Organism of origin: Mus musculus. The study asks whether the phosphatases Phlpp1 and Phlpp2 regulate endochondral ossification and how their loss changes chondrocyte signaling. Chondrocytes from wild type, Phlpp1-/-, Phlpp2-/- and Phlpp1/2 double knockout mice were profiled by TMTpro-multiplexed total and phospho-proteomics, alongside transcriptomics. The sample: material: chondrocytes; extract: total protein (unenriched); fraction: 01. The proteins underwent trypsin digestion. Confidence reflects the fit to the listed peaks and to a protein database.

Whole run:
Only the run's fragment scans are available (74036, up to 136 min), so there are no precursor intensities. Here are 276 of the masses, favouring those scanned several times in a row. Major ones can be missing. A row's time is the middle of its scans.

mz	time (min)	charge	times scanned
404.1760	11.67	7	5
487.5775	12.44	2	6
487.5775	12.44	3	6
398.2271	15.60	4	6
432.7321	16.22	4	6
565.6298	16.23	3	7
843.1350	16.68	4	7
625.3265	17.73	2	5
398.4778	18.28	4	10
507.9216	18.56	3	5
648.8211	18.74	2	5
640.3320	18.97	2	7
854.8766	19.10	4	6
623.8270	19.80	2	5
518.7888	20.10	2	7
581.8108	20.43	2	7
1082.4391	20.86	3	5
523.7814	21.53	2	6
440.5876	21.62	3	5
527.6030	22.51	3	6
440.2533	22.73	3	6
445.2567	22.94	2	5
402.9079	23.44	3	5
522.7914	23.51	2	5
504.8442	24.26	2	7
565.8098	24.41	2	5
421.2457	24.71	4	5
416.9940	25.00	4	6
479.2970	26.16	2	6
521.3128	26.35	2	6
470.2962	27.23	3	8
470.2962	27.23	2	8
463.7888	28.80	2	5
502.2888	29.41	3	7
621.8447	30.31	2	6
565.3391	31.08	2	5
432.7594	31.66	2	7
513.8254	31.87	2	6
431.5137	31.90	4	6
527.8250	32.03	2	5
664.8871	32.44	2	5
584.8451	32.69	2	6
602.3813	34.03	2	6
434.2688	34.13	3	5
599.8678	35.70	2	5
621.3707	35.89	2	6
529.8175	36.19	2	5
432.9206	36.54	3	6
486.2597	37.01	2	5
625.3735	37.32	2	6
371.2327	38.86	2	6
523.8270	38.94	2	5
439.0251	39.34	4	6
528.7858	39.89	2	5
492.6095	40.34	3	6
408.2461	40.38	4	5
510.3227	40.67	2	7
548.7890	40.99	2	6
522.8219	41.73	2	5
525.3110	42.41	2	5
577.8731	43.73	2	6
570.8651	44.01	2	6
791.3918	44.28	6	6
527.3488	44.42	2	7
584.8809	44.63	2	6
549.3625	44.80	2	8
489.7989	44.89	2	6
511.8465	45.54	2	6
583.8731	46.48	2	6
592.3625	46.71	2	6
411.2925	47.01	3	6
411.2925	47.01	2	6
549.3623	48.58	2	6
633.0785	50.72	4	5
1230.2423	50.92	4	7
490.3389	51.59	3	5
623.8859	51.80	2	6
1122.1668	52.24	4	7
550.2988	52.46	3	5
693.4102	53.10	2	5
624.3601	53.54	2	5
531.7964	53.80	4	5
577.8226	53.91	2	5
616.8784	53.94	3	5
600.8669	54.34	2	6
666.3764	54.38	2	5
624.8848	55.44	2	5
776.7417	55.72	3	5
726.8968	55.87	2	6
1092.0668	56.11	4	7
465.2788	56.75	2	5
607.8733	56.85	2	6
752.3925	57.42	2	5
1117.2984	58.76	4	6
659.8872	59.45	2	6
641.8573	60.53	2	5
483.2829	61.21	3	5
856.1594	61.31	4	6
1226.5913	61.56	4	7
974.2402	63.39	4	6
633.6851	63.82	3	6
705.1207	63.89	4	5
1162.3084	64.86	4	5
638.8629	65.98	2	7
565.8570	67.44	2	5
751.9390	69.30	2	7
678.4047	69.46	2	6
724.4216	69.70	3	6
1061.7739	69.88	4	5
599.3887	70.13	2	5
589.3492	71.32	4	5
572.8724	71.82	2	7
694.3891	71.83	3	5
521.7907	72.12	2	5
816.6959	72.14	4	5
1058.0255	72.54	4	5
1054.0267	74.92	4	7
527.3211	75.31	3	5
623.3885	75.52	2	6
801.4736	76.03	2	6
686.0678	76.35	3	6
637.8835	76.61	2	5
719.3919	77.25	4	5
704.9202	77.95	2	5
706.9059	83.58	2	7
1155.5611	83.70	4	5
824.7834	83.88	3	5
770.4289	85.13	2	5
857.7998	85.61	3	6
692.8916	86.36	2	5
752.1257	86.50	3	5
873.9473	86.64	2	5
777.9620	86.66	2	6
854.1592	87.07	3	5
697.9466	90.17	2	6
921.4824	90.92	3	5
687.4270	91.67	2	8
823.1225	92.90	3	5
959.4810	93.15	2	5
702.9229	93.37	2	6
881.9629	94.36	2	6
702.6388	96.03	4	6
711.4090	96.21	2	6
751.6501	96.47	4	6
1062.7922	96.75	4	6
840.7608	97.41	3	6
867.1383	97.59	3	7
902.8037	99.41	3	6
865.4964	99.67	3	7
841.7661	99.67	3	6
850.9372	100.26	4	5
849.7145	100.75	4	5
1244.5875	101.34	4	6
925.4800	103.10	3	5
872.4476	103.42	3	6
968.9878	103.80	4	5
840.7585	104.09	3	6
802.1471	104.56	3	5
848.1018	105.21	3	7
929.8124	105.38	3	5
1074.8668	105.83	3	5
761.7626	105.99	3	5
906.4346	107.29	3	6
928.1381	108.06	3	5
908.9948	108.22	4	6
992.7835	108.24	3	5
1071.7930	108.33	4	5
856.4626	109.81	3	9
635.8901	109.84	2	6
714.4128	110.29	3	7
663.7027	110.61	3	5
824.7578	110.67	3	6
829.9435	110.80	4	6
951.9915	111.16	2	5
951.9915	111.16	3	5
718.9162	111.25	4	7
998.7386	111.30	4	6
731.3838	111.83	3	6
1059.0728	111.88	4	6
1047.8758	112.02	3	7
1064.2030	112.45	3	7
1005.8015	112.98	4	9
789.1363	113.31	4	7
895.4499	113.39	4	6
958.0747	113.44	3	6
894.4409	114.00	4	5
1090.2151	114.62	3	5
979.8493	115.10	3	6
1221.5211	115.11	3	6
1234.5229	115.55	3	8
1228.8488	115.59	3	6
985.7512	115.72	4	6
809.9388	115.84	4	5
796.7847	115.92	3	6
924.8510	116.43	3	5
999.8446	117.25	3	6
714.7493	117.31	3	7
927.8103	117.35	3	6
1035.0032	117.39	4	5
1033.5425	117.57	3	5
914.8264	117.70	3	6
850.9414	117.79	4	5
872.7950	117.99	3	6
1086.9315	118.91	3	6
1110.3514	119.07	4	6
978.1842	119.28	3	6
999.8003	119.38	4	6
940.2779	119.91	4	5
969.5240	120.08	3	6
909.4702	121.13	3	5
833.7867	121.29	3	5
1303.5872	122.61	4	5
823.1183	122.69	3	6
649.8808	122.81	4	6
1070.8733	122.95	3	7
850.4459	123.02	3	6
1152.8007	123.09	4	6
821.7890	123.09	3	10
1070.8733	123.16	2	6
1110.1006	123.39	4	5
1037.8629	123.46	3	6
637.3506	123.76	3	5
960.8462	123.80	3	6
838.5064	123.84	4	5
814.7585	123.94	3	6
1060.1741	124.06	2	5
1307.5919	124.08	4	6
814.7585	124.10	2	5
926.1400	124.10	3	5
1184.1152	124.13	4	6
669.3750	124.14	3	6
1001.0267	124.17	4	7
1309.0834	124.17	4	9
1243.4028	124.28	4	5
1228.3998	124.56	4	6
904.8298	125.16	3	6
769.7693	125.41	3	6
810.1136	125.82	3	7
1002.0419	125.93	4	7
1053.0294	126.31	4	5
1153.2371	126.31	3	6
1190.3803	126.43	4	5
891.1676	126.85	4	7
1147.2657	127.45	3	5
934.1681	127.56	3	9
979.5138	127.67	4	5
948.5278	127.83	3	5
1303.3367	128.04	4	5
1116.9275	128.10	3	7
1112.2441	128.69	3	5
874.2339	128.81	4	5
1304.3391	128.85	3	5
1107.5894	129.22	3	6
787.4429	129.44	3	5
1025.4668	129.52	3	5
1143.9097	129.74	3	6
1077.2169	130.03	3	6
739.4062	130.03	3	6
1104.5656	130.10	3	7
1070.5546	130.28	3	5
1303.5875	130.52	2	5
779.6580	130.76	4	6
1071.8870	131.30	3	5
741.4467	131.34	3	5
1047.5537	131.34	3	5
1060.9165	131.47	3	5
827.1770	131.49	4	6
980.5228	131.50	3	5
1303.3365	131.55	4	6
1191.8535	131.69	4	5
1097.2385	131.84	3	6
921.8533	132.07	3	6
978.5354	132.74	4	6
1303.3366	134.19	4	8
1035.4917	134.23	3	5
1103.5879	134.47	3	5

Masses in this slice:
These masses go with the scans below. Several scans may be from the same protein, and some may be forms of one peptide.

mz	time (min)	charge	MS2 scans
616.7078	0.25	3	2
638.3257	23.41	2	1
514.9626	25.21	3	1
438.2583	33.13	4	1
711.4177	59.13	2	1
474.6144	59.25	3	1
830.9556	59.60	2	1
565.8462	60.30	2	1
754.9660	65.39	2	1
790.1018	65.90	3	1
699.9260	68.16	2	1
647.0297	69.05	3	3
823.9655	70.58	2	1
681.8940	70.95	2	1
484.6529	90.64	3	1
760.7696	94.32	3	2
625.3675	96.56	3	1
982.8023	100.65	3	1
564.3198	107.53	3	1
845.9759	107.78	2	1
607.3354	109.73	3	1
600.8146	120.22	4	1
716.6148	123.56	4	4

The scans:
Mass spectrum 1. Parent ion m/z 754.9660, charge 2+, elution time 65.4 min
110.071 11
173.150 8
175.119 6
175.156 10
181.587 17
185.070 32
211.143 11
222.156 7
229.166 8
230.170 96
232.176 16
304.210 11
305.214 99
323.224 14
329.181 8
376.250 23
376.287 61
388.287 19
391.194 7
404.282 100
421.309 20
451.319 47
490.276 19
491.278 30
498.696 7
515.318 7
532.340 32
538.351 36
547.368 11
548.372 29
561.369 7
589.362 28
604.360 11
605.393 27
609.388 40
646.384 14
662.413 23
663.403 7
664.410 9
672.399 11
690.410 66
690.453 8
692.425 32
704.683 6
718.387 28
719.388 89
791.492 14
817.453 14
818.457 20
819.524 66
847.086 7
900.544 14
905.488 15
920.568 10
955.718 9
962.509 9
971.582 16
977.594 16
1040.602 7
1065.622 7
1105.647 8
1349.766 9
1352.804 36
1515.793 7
Peaks accounted for:
- y1, 451.319
- y2, 538.351
- y3, 609.388
- y5, 819.524
- y6, 920.568
- y7, 977.594
- y8, 1105.647
- b1, 404.282
- b2, 532.340
- b3, 589.362
- b4, 690.410
- b6, 900.544
- b7, 971.582
- b2-NH3, 515.318
- b4-H2O, 672.399
- b8-H2O, 1040.602
- a1, 376.287
- a3, 561.369
- a4, 662.413
- intact tag, 305.214
Suggested sequence: (tmtpro)-VQGTPLASK(tmtpro) (prob. 99%)

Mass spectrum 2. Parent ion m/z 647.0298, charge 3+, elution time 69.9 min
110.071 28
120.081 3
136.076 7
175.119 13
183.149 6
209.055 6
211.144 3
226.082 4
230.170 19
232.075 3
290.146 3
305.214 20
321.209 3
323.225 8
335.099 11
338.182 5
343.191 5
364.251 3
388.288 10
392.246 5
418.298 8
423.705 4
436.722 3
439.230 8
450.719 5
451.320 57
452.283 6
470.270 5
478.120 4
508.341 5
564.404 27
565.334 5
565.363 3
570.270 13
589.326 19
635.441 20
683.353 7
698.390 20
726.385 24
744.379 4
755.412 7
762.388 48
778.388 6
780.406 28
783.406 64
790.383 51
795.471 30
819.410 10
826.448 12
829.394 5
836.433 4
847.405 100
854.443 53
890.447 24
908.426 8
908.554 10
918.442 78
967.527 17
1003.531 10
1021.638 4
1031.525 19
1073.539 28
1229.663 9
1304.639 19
Peaks accounted for:
- y1, 451.320
- y2, 564.404
- y3, 635.441
- y4, 795.471
- y5, 908.554
- y6, 1021.638
- b1, 392.246
- b5, 790.383
- b6, 847.405
- b7, 918.442
- b8, 1031.525
- b10, 1304.639
- b4-CH4SO, 589.326
- b5-CH4SO, 726.385
- b6-CH4SO, 783.406
- b6-H2O, 829.394
- b7-CH4SO, 854.443
- b7-H2O++, 450.719
- b8-CH4SO, 967.527
- a1, 364.251
- a5, 762.388
- a6, 819.410
- a7, 890.447
- a8, 1003.531
- int C(cam)A, 232.075
- immonium H, 110.071
- intact tag, 305.214
Suggested sequence: (tmtpro)-SM(ox)GGHGALIC(cam)ALK(tmtpro) (prob. 85%); alternatively (tmtpro)-SMGGH(ox)GALIC(cam)ALK(tmtpro) (prob. 10%)
Localization is not certain.

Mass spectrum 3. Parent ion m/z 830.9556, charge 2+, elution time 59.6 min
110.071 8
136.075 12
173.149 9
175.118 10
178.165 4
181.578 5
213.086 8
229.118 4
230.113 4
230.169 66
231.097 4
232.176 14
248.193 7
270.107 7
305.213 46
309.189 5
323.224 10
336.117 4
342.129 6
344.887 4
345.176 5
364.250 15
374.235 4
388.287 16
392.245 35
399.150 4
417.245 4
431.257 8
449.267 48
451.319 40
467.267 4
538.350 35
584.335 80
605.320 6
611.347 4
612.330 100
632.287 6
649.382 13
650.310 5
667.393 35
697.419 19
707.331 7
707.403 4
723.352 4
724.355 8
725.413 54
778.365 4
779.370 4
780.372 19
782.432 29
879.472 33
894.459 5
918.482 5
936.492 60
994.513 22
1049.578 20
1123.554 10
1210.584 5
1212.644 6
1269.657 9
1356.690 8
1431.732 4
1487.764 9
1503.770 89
Peaks accounted for:
- y1, 451.319
- y2, 538.350
- y3, 667.393
- y6, 936.492
- y7, 1049.578
- y8, 1212.644
- y9, 1269.657
- b1, 392.245
- b2, 449.267
- b3, 612.330
- b4, 725.413
- b5, 782.432
- b7, 994.513
- b8, 1123.554
- b9, 1210.584
- y3-H2O, 649.382
- y6-H2O, 918.482
- b2-H2O, 431.257
- b4-H2O, 707.403
- a1, 364.250
- a3, 584.335
- a4, 697.419
- int PD, 213.086
- int GPD, 270.107
- int PDE, 342.129
- int GPDE, 399.150
- immonium Y, 136.075
- intact tag, 305.213
Suggested sequence: (tmtpro)-SGYLGPDESK(tmtpro) (prob. 99%)

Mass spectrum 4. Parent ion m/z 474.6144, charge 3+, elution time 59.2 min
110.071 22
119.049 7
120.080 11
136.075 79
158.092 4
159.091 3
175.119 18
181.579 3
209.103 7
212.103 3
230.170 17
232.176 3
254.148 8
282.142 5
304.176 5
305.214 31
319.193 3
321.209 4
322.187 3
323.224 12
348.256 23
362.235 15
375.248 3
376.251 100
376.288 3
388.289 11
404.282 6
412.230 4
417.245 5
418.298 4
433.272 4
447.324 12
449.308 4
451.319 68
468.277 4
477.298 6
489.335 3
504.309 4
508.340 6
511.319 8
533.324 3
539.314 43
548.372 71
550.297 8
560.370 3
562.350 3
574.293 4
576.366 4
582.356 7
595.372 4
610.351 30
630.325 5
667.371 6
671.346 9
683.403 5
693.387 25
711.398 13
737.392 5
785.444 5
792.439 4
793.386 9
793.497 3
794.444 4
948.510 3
Peaks accounted for:
- y1, 451.319
- y2, 548.372
- b1, 376.251
- b2, 539.314
- b3, 610.351
- b4, 711.398
- b4-H2O, 693.387
- a1, 348.256
- a2, 511.319
- a3, 582.356
- a4, 683.403
- immonium Y, 136.075
- intact tag, 305.214
Suggested sequence: (tmtpro)-AYATYPK(tmtpro) (prob. 98%)

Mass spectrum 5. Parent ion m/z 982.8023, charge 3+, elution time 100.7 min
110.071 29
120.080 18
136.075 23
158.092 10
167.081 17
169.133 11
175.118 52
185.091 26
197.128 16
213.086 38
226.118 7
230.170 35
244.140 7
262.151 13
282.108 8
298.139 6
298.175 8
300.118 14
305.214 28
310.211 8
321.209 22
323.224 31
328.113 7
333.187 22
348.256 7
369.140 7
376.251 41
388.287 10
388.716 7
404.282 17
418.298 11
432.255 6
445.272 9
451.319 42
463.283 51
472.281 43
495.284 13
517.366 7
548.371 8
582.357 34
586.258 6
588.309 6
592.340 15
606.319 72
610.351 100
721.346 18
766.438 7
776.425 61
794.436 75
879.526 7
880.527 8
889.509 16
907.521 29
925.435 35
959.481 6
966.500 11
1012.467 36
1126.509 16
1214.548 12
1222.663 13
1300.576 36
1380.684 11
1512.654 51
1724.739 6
Peaks accounted for:
- y1, 175.118
- y2, 262.151
- y3, 333.187
- y4, 432.255
- y6, 606.319
- y7, 721.346
- y9, 925.435
- y10, 1012.467
- y11, 1126.509
- y13, 1300.576
- y15, 1512.654
- y17, 1724.739
- b1, 376.251
- b2, 463.283
- b3, 610.351
- b5, 794.436
- b6, 907.521
- b9, 1222.663
- y1-NH3, 158.092
- y2-H2O, 244.140
- y6-H2O, 588.309
- b2-H2O, 445.272
- b3-H2O, 592.340
- b5-H2O, 776.425
- b6-H2O, 889.509
- a1, 348.256
- a3, 582.357
- a5, 766.438
- a6, 879.526
- int PS-H2O, 167.081
- int PS, 185.091
- int DP, 213.086
- int SDP-H2O, 282.108
- int PSI, 298.175
- int SDP, 300.118
- int DPD, 328.113
- immonium F, 120.080
- intact tag, 305.214
Suggested sequence: (tmtpro)-ASFPSILSDPDPDSSNSGFDSSVASR (prob. 99%)

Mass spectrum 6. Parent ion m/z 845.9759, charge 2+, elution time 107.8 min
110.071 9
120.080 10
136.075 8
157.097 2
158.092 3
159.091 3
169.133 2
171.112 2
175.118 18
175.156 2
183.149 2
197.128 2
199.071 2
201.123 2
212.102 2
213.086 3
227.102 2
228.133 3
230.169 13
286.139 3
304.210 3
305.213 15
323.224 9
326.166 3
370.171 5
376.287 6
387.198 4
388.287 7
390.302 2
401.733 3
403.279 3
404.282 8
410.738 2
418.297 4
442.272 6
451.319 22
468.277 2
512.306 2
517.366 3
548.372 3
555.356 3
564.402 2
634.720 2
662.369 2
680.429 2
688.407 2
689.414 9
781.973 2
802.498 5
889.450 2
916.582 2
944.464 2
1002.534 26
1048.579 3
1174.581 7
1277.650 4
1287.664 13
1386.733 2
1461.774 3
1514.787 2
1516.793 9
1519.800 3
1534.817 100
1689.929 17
Peaks accounted for:
- y1, 175.118
- y3, 387.198
- y7, 889.450
- y8, 1002.534
- y10, 1174.581
- y11, 1287.664
- b1, 404.282
- b2, 517.366
- b4, 689.414
- b5, 802.498
- y1-NH3, 158.092
- y3-NH3, 370.171
- a1, 376.287
- int LGD, 286.139
- immonium F, 120.080
- intact tag, 305.213
Suggested sequence: (tmtpro)-VLGDLIFNQPDR (prob. 99%)

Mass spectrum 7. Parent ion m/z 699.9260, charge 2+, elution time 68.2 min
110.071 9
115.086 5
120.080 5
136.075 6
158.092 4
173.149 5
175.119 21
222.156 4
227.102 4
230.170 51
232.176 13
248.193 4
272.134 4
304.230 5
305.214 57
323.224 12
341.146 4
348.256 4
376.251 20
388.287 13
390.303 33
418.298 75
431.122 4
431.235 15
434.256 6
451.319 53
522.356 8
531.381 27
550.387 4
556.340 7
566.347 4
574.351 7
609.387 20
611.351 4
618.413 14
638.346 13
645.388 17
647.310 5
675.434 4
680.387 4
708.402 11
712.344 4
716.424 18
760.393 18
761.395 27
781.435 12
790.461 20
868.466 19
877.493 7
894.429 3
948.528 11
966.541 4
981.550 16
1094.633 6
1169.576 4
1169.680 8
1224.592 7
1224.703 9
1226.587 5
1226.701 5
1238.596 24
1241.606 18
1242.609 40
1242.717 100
Peaks accounted for:
- y1, 451.319
- y2, 522.356
- y3, 609.387
- y5, 781.435
- y6, 868.466
- y7, 981.550
- b1, 418.298
- b2, 531.381
- b3, 618.413
- b4, 675.434
- b5, 790.461
- b6, 877.493
- b7, 948.528
- a1, 390.303
- intact tag, 305.214
Suggested sequence: (tmtpro)-LLSGDSAK(tmtpro) (prob. 99%)

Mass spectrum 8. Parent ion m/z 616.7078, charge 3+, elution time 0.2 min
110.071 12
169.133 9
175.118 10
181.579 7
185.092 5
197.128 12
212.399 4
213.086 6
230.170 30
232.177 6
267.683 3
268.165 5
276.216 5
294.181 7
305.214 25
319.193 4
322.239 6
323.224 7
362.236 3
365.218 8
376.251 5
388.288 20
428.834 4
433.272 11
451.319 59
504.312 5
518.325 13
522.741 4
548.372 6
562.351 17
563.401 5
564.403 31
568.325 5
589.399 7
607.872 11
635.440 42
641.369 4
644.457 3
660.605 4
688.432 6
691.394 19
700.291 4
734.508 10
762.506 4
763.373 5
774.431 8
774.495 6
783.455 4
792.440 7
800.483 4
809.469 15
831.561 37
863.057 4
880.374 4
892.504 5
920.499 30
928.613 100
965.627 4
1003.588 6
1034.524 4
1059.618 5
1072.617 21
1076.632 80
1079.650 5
Peaks accounted for:
- y1, 451.319
- y2, 564.403
- y3, 635.440
- y4, 734.508
- y5, 831.561
- y6, 928.613
- b2, 562.351
- b3, 691.394
- b4, 792.440
- b5, 920.499
- b4-H2O, 774.431
- a5, 892.504
- int PV-CO, 169.133
- int PV, 197.128
- int PVA, 268.165
- int PPV, 294.181
- int PPVA, 365.218
- intact tag, 305.214
Suggested sequence: K(tmtpro)EETQPPVALK(tmtpro) (prob. 95%); alternatively (tmtpro)-KEETQPPVALK(tmtpro) (prob. 5%)
Localization is not certain.

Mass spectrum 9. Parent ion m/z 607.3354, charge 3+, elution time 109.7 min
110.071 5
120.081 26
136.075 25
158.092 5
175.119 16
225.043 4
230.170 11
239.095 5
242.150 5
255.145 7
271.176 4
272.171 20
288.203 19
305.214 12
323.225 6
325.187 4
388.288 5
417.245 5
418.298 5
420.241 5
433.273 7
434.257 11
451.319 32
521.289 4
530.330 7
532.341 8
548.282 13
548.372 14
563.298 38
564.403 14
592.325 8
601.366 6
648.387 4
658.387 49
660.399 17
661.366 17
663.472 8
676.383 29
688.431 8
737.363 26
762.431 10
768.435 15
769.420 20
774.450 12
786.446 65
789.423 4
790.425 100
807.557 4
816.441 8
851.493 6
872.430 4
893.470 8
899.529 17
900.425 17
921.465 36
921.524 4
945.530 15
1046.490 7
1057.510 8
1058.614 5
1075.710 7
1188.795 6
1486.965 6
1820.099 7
Peaks accounted for:
- y1, 175.119
- y2, 288.203
- y3, 417.245
- y4, 530.330
- y5, 601.366
- y6, 658.387
- y7, 786.446
- y8, 899.529
- b1, 434.257
- b2, 563.298
- b3, 676.383
- b4, 790.425
- b5, 921.465
- y1-NH3, 158.092
- y2-NH3, 271.176
- y7-H2O, 768.435
- y7-NH3, 769.420
- a3, 648.387
- a4, 762.431
- a5, 893.470
- int IQ, 242.150
- intact tag, 305.214
Suggested sequence: (tmtpro)-EELNMIQGALELR (prob. 99%)
Likely interfering peptide: (tmtpro)-DSTEYFIIFEPR [z=3] - y2 272.171, y4 548.282, y5 661.366, b4 737.363, y6 774.450, b5 900.425, y7 921.524

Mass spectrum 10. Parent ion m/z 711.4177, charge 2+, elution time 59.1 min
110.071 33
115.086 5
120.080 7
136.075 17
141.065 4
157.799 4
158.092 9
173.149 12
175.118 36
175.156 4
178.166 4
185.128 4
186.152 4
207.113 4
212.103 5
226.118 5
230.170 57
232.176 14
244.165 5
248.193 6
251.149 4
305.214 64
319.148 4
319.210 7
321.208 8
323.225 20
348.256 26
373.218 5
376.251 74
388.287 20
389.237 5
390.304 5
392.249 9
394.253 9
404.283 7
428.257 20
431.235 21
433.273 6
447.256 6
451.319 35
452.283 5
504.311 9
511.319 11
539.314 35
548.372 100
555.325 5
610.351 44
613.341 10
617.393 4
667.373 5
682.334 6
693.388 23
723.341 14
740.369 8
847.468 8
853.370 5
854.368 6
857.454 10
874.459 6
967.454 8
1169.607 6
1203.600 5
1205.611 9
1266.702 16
Same neutral mass as scan 4, at another charge and at about the same time. Shared peaks include that scan's b1, b2, b3, y1 and y2.
Peaks accounted for:
- y1, 451.319
- y2, 548.372
- b1, 376.251
- b2, 539.314
- b3, 610.351
- b5, 874.459
- b4-H2O, 693.388
- a1, 348.256
- a2, 511.319
- immonium Y, 136.075
- intact tag, 305.214
Suggested sequence: (tmtpro)-AYATYPK(tmtpro) (prob. 90%)

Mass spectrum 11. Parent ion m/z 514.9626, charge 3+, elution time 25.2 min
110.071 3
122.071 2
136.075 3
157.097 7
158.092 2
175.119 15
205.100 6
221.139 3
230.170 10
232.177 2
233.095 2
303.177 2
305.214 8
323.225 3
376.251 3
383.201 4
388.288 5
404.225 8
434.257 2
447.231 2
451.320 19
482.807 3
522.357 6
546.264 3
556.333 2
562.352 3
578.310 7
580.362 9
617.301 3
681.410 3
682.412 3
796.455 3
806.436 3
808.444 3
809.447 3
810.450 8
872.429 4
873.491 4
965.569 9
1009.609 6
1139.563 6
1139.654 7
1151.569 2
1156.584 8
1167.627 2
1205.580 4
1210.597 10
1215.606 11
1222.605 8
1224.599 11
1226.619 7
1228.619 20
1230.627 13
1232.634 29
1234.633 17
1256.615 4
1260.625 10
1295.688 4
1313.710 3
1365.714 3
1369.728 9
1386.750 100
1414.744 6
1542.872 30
Peaks accounted for:
- y1, 175.119
- y2, 303.177
- y3, 404.225
- y5, 965.569
- y7, 1167.627
- b1, 376.251
- b3, 578.310
- b5, 1139.654
- y1-NH3, 158.092
- precursor, 1542.872
- intact tag, 305.214
Suggested sequence: (tmtpro)-ASDK(tmtpro)ETQR (prob. 90%)

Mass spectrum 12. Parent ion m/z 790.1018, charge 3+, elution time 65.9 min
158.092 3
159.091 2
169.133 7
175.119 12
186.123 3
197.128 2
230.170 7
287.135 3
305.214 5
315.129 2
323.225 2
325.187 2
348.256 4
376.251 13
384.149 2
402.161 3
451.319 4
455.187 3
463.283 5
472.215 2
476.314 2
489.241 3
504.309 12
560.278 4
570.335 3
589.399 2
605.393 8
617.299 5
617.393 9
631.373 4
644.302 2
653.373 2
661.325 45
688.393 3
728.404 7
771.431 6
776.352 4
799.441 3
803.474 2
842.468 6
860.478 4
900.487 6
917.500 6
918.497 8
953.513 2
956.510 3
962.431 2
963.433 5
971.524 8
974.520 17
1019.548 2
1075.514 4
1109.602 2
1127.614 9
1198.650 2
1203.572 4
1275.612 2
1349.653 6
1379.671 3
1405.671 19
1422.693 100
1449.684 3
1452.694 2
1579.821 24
Peaks accounted for:
- y1, 175.119
- y6, 570.335
- y8, 728.404
- y9, 799.441
- y10, 900.487
- y11, 971.524
- y13, 1127.614
- y14, 1198.650
- y23++, 953.513
- b1, 376.251
- b2, 463.283
- b4, 631.373
- b5, 688.393
- b7, 860.478
- b8, 917.500
- b9, 974.520
- y1-NH3, 158.092
- y7-H2O, 653.373
- y13-H2O, 1109.602
- b6-H2O, 771.431
- b7-H2O, 842.468
- b9-H2O, 956.510
- a1, 348.256
- int GTAG, 287.135
- int GPVA, 325.187
- intact tag, 305.214
Suggested sequence: (tmtpro)-ASPAGTAGGPVAGVATAGTGPVAAR (prob. 99%)

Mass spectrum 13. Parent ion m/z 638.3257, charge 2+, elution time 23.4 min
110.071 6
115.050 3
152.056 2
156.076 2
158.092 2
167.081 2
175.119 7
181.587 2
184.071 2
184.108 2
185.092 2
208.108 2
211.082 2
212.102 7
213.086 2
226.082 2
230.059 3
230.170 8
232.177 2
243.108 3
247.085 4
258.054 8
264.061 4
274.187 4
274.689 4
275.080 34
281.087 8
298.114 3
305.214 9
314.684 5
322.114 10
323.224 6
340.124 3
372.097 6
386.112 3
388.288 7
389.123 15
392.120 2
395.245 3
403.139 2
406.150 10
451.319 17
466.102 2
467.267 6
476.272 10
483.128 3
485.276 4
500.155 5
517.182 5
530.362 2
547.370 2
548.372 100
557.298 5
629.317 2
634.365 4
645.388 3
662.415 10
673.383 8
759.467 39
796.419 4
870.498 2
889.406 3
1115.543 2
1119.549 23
Peaks accounted for:
- y1, 451.319
- y2, 548.372
- y3, 662.415
- y4, 759.467
- b2, 275.080
- b3, 389.123
- b4, 517.182
- y2-H2O, 530.362
- y3-NH3, 645.388
- y5-NH3, 870.498
- b2-NH3, 258.054
- b3-NH3, 372.097
- b4-NH3, 500.155
- a2, 247.085
- precursor-H2O++, 629.317
- int PN-CO, 184.108
- int PN, 212.102
- int NQ, 243.108
- int C(cam)NQ, 403.139
- intact tag, 305.214
Suggested sequence: NC(cam)NQPNPK(tmtpro) (prob. 99%)

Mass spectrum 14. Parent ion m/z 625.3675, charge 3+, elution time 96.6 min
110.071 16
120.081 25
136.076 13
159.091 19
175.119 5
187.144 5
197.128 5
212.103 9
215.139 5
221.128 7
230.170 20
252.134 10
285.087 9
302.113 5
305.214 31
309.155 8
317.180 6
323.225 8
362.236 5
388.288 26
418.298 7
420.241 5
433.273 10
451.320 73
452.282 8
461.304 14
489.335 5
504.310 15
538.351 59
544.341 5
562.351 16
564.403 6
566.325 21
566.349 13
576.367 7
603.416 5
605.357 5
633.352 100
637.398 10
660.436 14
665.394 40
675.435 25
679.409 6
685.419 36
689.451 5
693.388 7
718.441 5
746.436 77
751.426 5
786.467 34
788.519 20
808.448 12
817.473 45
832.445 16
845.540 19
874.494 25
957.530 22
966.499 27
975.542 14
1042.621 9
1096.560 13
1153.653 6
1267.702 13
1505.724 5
Peaks accounted for:
- y1, 451.320
- y2, 538.351
- y3, 685.419
- y4, 786.467
- b1, 362.236
- b2, 433.273
- b3, 504.310
- b4, 633.352
- b5, 746.436
- b6, 817.473
- b7, 874.494
- b8, 975.542
- b8-H2O, 957.530
- a4, 605.357
- a5, 718.441
- int TL-CO, 187.144
- int TL-H2O, 197.128
- int TL, 215.139
- immonium F, 120.081
- intact tag, 305.214
Suggested sequence: (tmtpro)-GAAELAGTLTFSK(tmtpro) (prob. 99%)
Likely interfering peptide: (tmtpro)-FNVWDVGGQDK(tmtpro) [z=3] - b2 566.325, y2 566.349, b3 665.394, y4 751.426, y5 808.448, b5 966.499

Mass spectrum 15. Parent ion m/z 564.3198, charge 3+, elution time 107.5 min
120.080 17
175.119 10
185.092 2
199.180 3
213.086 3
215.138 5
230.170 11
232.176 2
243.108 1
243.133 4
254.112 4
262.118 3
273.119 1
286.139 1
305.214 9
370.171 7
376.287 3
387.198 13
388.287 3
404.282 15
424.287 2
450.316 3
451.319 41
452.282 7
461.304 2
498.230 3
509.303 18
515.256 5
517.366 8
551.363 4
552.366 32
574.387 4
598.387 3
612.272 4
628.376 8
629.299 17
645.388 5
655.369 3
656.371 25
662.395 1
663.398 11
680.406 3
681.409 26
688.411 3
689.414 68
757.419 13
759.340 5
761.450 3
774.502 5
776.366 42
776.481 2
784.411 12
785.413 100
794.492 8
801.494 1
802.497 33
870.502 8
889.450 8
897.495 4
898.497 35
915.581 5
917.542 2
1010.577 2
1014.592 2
The same neutral mass as scan 6, at another charge and at about the same time. Recurring here: scan 6's b1, b2, b4, b5, y1, y3 and y7.
Peaks accounted for:
- y1, 175.119
- y3, 387.198
- y4, 515.256
- y5, 629.299
- y6, 776.366
- y7, 889.450
- b1, 404.282
- b2, 517.366
- b3, 574.387
- b4, 689.414
- b5, 802.497
- b6, 915.581
- y2-NH3, 273.119
- y3-NH3, 370.171
- y4-NH3, 498.230
- y5-NH3, 612.272
- y6-NH3, 759.340
- a1, 376.287
- a5, 774.502
- int LGD, 286.139
- immonium F, 120.080
- intact tag, 305.214
Suggested sequence: (tmtpro)-VLGDLIFNQPDR (prob. 99%)
Likely interfering peptide: (tmtpro)-FGFEIIETK(tmtpro) [z=3] - y1 451.319, b2 509.303, y2 552.366, b3 656.371, y3 681.409, b4 785.413, y4 794.492, b5 898.497

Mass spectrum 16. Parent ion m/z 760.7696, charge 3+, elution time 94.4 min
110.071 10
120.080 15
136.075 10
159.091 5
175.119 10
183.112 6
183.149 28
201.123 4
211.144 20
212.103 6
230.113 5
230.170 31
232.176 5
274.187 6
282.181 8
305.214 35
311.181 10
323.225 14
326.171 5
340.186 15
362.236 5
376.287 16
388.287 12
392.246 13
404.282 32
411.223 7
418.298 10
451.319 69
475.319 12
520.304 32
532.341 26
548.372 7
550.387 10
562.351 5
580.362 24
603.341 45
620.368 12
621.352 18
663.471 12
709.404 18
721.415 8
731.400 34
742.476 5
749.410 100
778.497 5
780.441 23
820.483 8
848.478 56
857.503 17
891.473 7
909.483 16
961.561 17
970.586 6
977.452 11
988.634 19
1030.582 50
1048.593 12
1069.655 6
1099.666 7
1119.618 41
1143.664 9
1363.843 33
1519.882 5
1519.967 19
Peaks accounted for:
- y1, 451.319
- y2, 580.362
- y3, 709.404
- y4, 780.441
- y5, 909.483
- y7, 1119.618
- b1, 392.246
- b2, 520.304
- b3, 621.352
- b4, 749.410
- b5, 848.478
- b6, 961.561
- b7, 1048.593
- y2-H2O, 562.351
- y5-H2O, 891.473
- b3-H2O, 603.341
- b4-H2O, 731.400
- b7-H2O, 1030.582
- b8-H2O, 1143.664
- a4, 721.415
- a5, 820.483
- int IS-H2O, 183.112
- int IP-CO, 183.149
- int IS, 201.123
- int IP, 211.144
- int QT-H2O, 212.103
- int QT, 230.113
- int PLE, 340.186
- int PLEA, 411.223
- intact tag, 305.214
Suggested sequence: (tmtpro)-SQTQVISIPLEAEEK(tmtpro) (prob. 99%)

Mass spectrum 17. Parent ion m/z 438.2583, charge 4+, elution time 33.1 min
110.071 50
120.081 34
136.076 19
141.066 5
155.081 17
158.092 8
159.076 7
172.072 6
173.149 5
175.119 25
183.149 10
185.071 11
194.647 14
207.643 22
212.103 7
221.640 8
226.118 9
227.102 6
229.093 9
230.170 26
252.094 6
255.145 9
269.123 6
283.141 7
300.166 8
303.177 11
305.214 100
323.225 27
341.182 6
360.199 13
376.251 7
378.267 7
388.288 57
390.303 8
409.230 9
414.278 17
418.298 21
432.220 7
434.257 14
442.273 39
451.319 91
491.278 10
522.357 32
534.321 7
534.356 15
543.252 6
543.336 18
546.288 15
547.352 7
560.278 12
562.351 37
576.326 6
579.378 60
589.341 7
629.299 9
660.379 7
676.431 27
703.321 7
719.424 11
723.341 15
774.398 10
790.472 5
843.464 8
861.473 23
Peaks accounted for:
- y1, 451.319
- y2, 522.357
- y3, 579.378
- y4, 676.431
- y6, 790.472
- b2, 562.351
- b7, 861.473
- b7-H2O, 843.464
- a2, 534.356
- int GGG, 172.072
- int GGP, 212.103
- int PGA, 226.118
- int GGGG, 229.093
- int GGPG, 269.123
- int GPGA, 283.141
- intact tag, 305.214
Suggested sequence: K(tmtpro)EAGGGGVGGPGAK(tmtpro) (prob. 95%)

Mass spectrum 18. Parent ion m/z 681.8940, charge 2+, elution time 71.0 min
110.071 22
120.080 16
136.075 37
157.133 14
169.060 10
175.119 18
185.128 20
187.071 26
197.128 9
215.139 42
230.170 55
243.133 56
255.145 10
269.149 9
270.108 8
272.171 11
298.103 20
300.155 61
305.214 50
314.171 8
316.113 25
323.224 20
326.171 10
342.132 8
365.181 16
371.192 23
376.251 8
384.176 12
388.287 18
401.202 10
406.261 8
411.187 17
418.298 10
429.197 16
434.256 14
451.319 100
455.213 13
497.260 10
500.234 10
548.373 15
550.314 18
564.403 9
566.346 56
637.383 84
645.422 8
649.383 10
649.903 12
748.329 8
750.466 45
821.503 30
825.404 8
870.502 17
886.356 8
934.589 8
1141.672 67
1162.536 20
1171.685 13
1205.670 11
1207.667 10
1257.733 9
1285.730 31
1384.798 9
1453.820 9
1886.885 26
Peaks accounted for:
- y1, 451.319
- y2, 566.346
- y3, 637.383
- y4, 750.466
- y5, 821.503
- y6, 934.589
- b2, 243.133
- b3, 300.155
- b4, 429.197
- b4-H2O, 411.187
- a2, 215.139
- a4, 401.202
- int EGE-H2O, 298.103
- int ELA, 314.171
- int EGE, 316.113
- int GELA, 371.192
- intact tag, 305.214
Suggested sequence: LEGELALADK(tmtpro) (prob. 99%)

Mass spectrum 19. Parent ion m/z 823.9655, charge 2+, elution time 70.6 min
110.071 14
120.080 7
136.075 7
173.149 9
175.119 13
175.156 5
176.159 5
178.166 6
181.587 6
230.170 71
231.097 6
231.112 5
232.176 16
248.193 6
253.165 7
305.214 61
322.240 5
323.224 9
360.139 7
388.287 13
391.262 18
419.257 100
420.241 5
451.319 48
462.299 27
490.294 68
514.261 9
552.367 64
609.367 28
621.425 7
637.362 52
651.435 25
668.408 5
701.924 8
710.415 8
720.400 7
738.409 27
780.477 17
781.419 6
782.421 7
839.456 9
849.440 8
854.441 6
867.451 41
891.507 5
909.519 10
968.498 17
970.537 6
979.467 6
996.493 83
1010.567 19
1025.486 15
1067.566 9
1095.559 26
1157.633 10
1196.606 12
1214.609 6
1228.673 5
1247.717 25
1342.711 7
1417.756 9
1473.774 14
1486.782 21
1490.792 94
Peaks accounted for:
- y1, 451.319
- y2, 552.367
- y3, 651.435
- y4, 780.477
- y5, 909.519
- y6, 1010.567
- y7, 1157.633
- y8, 1228.673
- b1, 419.257
- b2, 490.294
- b3, 637.362
- b4, 738.409
- b5, 867.451
- b6, 996.493
- b7, 1095.559
- b8, 1196.606
- y5-H2O, 891.507
- b4-H2O, 720.400
- b5-H2O, 849.440
- b6-NH3, 979.467
- a1, 391.262
- a2, 462.299
- a3, 609.367
- a4, 710.415
- a5, 839.456
- a6, 968.498
- a7, 1067.566
- int TE, 231.097
- int TEE, 360.139
- immonium F, 120.080
- intact tag, 305.214
Suggested sequence: (tmtpro)-NAFTEEVTK(tmtpro) (prob. 99%)

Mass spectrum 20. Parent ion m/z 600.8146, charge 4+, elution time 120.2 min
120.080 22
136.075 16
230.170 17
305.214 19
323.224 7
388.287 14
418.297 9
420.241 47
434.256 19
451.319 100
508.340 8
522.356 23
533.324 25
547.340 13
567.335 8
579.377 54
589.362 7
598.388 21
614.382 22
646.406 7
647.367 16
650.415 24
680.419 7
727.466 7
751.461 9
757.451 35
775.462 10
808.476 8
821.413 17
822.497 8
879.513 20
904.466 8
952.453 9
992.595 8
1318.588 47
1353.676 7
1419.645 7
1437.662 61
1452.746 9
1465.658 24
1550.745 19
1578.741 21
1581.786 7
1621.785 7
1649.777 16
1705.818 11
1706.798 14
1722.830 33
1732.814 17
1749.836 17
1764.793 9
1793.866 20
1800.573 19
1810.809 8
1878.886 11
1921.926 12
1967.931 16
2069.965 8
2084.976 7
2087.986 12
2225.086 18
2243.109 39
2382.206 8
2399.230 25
Peaks accounted for:
- y1, 451.319
- y2, 522.356
- y3, 579.377
- y4, 650.415
- y5, 751.461
- y6, 822.497
- b1, 420.241
- b2, 533.324
- b3, 647.367
- b8, 1318.588
- b9, 1465.658
- b10, 1578.741
- b11, 1649.777
- b14, 1878.886
- b12-H2O, 1732.814
- a9, 1437.662
- a10, 1550.745
- a11, 1621.785
- immonium F, 120.080
- immonium Y, 136.075
- intact tag, 305.214
Suggested sequence: (tmtpro)-DINQEVYNFLATAGAK(tmtpro) with a calcium ion in place of two protons (+37.947 Da) (unlocalised) (prob. 90%)

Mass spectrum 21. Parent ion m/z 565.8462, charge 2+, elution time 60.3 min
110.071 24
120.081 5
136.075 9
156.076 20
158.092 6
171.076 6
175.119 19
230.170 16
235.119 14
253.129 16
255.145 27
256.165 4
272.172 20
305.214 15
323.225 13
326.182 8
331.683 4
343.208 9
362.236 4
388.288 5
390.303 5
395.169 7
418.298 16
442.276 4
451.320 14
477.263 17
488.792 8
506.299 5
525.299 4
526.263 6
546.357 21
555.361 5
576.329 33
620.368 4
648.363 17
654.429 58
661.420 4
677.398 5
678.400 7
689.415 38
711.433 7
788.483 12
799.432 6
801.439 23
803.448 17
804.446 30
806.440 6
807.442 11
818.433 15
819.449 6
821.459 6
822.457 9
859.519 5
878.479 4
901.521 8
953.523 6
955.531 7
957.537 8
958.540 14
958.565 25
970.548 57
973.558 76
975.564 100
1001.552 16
Peaks accounted for:
- y1, 175.119
- y2, 272.172
- y3, 343.208
- y4, 442.276
- y5, 555.361
- y6, 654.429
- b1, 362.236
- b2, 477.263
- b3, 576.329
- b4, 689.415
- b5, 788.483
- b6, 859.519
- y1-NH3, 158.092
- y2-NH3, 255.145
- y3-NH3, 326.182
- a4, 661.420
- intact tag, 305.214
Suggested sequence: (tmtpro)-GDVLVAPR (prob. 99%)

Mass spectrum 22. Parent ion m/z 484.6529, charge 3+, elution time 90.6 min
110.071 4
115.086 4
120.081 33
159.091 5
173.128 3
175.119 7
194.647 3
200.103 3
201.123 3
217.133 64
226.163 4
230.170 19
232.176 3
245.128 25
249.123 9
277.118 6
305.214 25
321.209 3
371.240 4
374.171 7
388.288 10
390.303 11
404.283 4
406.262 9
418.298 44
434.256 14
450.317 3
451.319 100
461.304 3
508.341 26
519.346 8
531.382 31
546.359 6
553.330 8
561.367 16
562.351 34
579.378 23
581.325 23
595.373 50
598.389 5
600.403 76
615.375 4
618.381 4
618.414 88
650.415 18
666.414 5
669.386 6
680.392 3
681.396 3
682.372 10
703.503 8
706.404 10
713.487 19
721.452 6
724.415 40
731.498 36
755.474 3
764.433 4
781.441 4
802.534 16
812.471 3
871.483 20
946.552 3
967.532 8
Peaks accounted for:
- y1, 451.319
- y1++, 226.163
- y2, 579.378
- y3, 650.415
- y4, 721.452
- b1, 418.298
- b2, 531.382
- b3, 618.414
- b4, 731.498
- b5, 802.534
- y2-H2O, 561.367
- y2-NH3, 562.351
- b3-H2O, 600.403
- b4-H2O, 713.487
- a1, 390.303
- a4, 703.503
- int IS-CO, 173.128
- int AQ, 200.103
- int IS, 201.123
- intact tag, 305.214
Suggested sequence: (tmtpro)-LISLAAQK(tmtpro) (prob. 99%)

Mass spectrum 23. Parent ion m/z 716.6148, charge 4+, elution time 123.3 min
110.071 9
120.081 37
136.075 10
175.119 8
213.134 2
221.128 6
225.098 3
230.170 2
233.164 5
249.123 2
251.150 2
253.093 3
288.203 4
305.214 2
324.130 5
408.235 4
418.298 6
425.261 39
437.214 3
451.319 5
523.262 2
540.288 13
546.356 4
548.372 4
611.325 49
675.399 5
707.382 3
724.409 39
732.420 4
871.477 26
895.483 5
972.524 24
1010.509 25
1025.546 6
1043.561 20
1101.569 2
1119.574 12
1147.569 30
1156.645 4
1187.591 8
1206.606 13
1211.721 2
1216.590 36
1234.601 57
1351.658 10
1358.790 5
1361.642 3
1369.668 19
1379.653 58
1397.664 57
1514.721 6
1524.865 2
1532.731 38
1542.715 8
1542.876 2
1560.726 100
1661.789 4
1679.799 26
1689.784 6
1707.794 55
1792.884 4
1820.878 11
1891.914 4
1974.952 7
Peaks accounted for:
- y1, 175.119
- y2, 288.203
- y3, 425.261
- y3++, 213.134
- y4, 540.288
- y5, 611.325
- y6, 724.409
- y7, 871.477
- y8, 972.524
- y9, 1043.561
- y10, 1156.645
- b1, 418.298
- b2, 546.356
- b3, 675.399
- b4, 732.420
- b5, 895.483
- b6, 1010.509
- b7, 1147.569
- b8, 1234.601
- b9, 1397.664
- b10, 1560.726
- b11, 1707.794
- b12, 1820.878
- b13, 1891.914
- y3-NH3, 408.235
- y4-NH3, 523.262
- y6-NH3, 707.382
- y9-H2O, 1025.546
- b8-H2O, 1216.590
- b9-H2O, 1379.653
- b10-H2O, 1542.715
- b11-H2O, 1689.784
- b14-H2O, 1974.952
- a7, 1119.574
- a8, 1206.606
- a9, 1369.668
- a10, 1532.731
- a11, 1679.799
- a12, 1792.884
- int TF-CO, 221.128
- int HS, 225.098
- int TF, 249.123
- int HI, 251.150
- int DH, 253.093
- int ADH, 324.130
- int IADH, 437.214
- immonium H, 110.071
- immonium F, 120.081
- immonium Y, 136.075
- intact tag, 305.214
Suggested sequence: (tmtpro)-LQEGYDHSYYFIATFIADHIR (prob. 99%)

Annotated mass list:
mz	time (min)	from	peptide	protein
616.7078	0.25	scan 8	K(tmtpro)EETQPPVALK(tmtpro) (site uncertain)	Serbp1
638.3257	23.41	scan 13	NC(cam)NQPNPK(tmtpro)	Ddx31
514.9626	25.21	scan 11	(tmtpro)-ASDK(tmtpro)ETQR	Ddx31
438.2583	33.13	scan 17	K(tmtpro)EAGGGGVGGPGAK(tmtpro)	Serbp1
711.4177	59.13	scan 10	(tmtpro)-AYATYPK(tmtpro)	Ddx31
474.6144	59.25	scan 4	(tmtpro)-AYATYPK(tmtpro)	Ddx31
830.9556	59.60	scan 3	(tmtpro)-SGYLGPDESK(tmtpro)	Esd
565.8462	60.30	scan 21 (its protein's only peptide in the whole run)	(tmtpro)-GDVLVAPR	Trmu (rests on one peptide)
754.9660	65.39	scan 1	(tmtpro)-VQGTPLASK(tmtpro)	Dimt1
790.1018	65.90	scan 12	(tmtpro)-ASPAGTAGGPVAGVATAGTGPVAAR	Taf10
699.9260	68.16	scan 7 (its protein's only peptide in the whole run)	(tmtpro)-LLSGDSAK(tmtpro)	Eloa (rests on one peptide)
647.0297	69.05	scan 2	(tmtpro)-SM(ox)GGHGALIC(cam)ALK(tmtpro) (site uncertain)	Esd
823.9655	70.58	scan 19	(tmtpro)-NAFTEEVTK(tmtpro)	Dhrs7
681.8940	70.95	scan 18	LEGELALADK(tmtpro)	Ahnak2
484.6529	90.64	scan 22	(tmtpro)-LISLAAQK(tmtpro)	Taf10
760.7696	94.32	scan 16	(tmtpro)-SQTQVISIPLEAEEK(tmtpro)	Ahnak2
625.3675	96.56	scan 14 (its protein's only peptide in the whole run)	(tmtpro)-GAAELAGTLTFSK(tmtpro)	Znf385a (rests on one peptide)
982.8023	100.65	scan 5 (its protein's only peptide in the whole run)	(tmtpro)-ASFPSILSDPDPDSSNSGFDSSVASR	Cnot11 (rests on one peptide)
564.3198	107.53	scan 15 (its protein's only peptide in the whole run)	(tmtpro)-VLGDLIFNQPDR	Dcakd (rests on one peptide)
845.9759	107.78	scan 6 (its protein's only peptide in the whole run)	(tmtpro)-VLGDLIFNQPDR	Dcakd (rests on one peptide)
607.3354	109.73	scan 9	(tmtpro)-EELNMIQGALELR	Cnnm4
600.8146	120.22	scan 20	(tmtpro)-DINQEVYNFLATAGAK(tmtpro) with a calcium ion in place of two protons (+37.947 Da) (unlocalised)	Aco2
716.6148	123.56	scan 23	(tmtpro)-LQEGYDHSYYFIATFIADHIR	Esd

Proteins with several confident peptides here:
- Scans 2, 3 and 23: 3 peptides of S-formylglutathione hydrolase (Esd, Q9R0P3). These scans cover residues 149-161, 189-198 and 254-274 of its 282 residues.
- Scans 4, 10, 11 and 13: 3 peptides of ATP-dependent DNA helicase DDX31 (Ddx31, Q6NZQ2). These scans cover residues 35-42, 322-329 and 585-591 of its 687 residues.
- Scans 8 and 17: 2 peptides of SERPINE1 mRNA-binding protein 1 (Serbp1, Q9CY58). These scans cover residues 39-52 and 92-102 of its 407 residues.
- Scans 12 and 22: 2 peptides of Transcription initiation factor TFIID subunit 10 (Taf10, Q8K0H5). These scans cover residues 43-67 and 154-161 of its 218 residues.
- Scans 16 and 18: 2 peptides of AHNAK nucleoprotein 2 (Ahnak2, A0A7N9VR94). These scans cover residues 649-658 and 2947-2961 of its 3501 residues.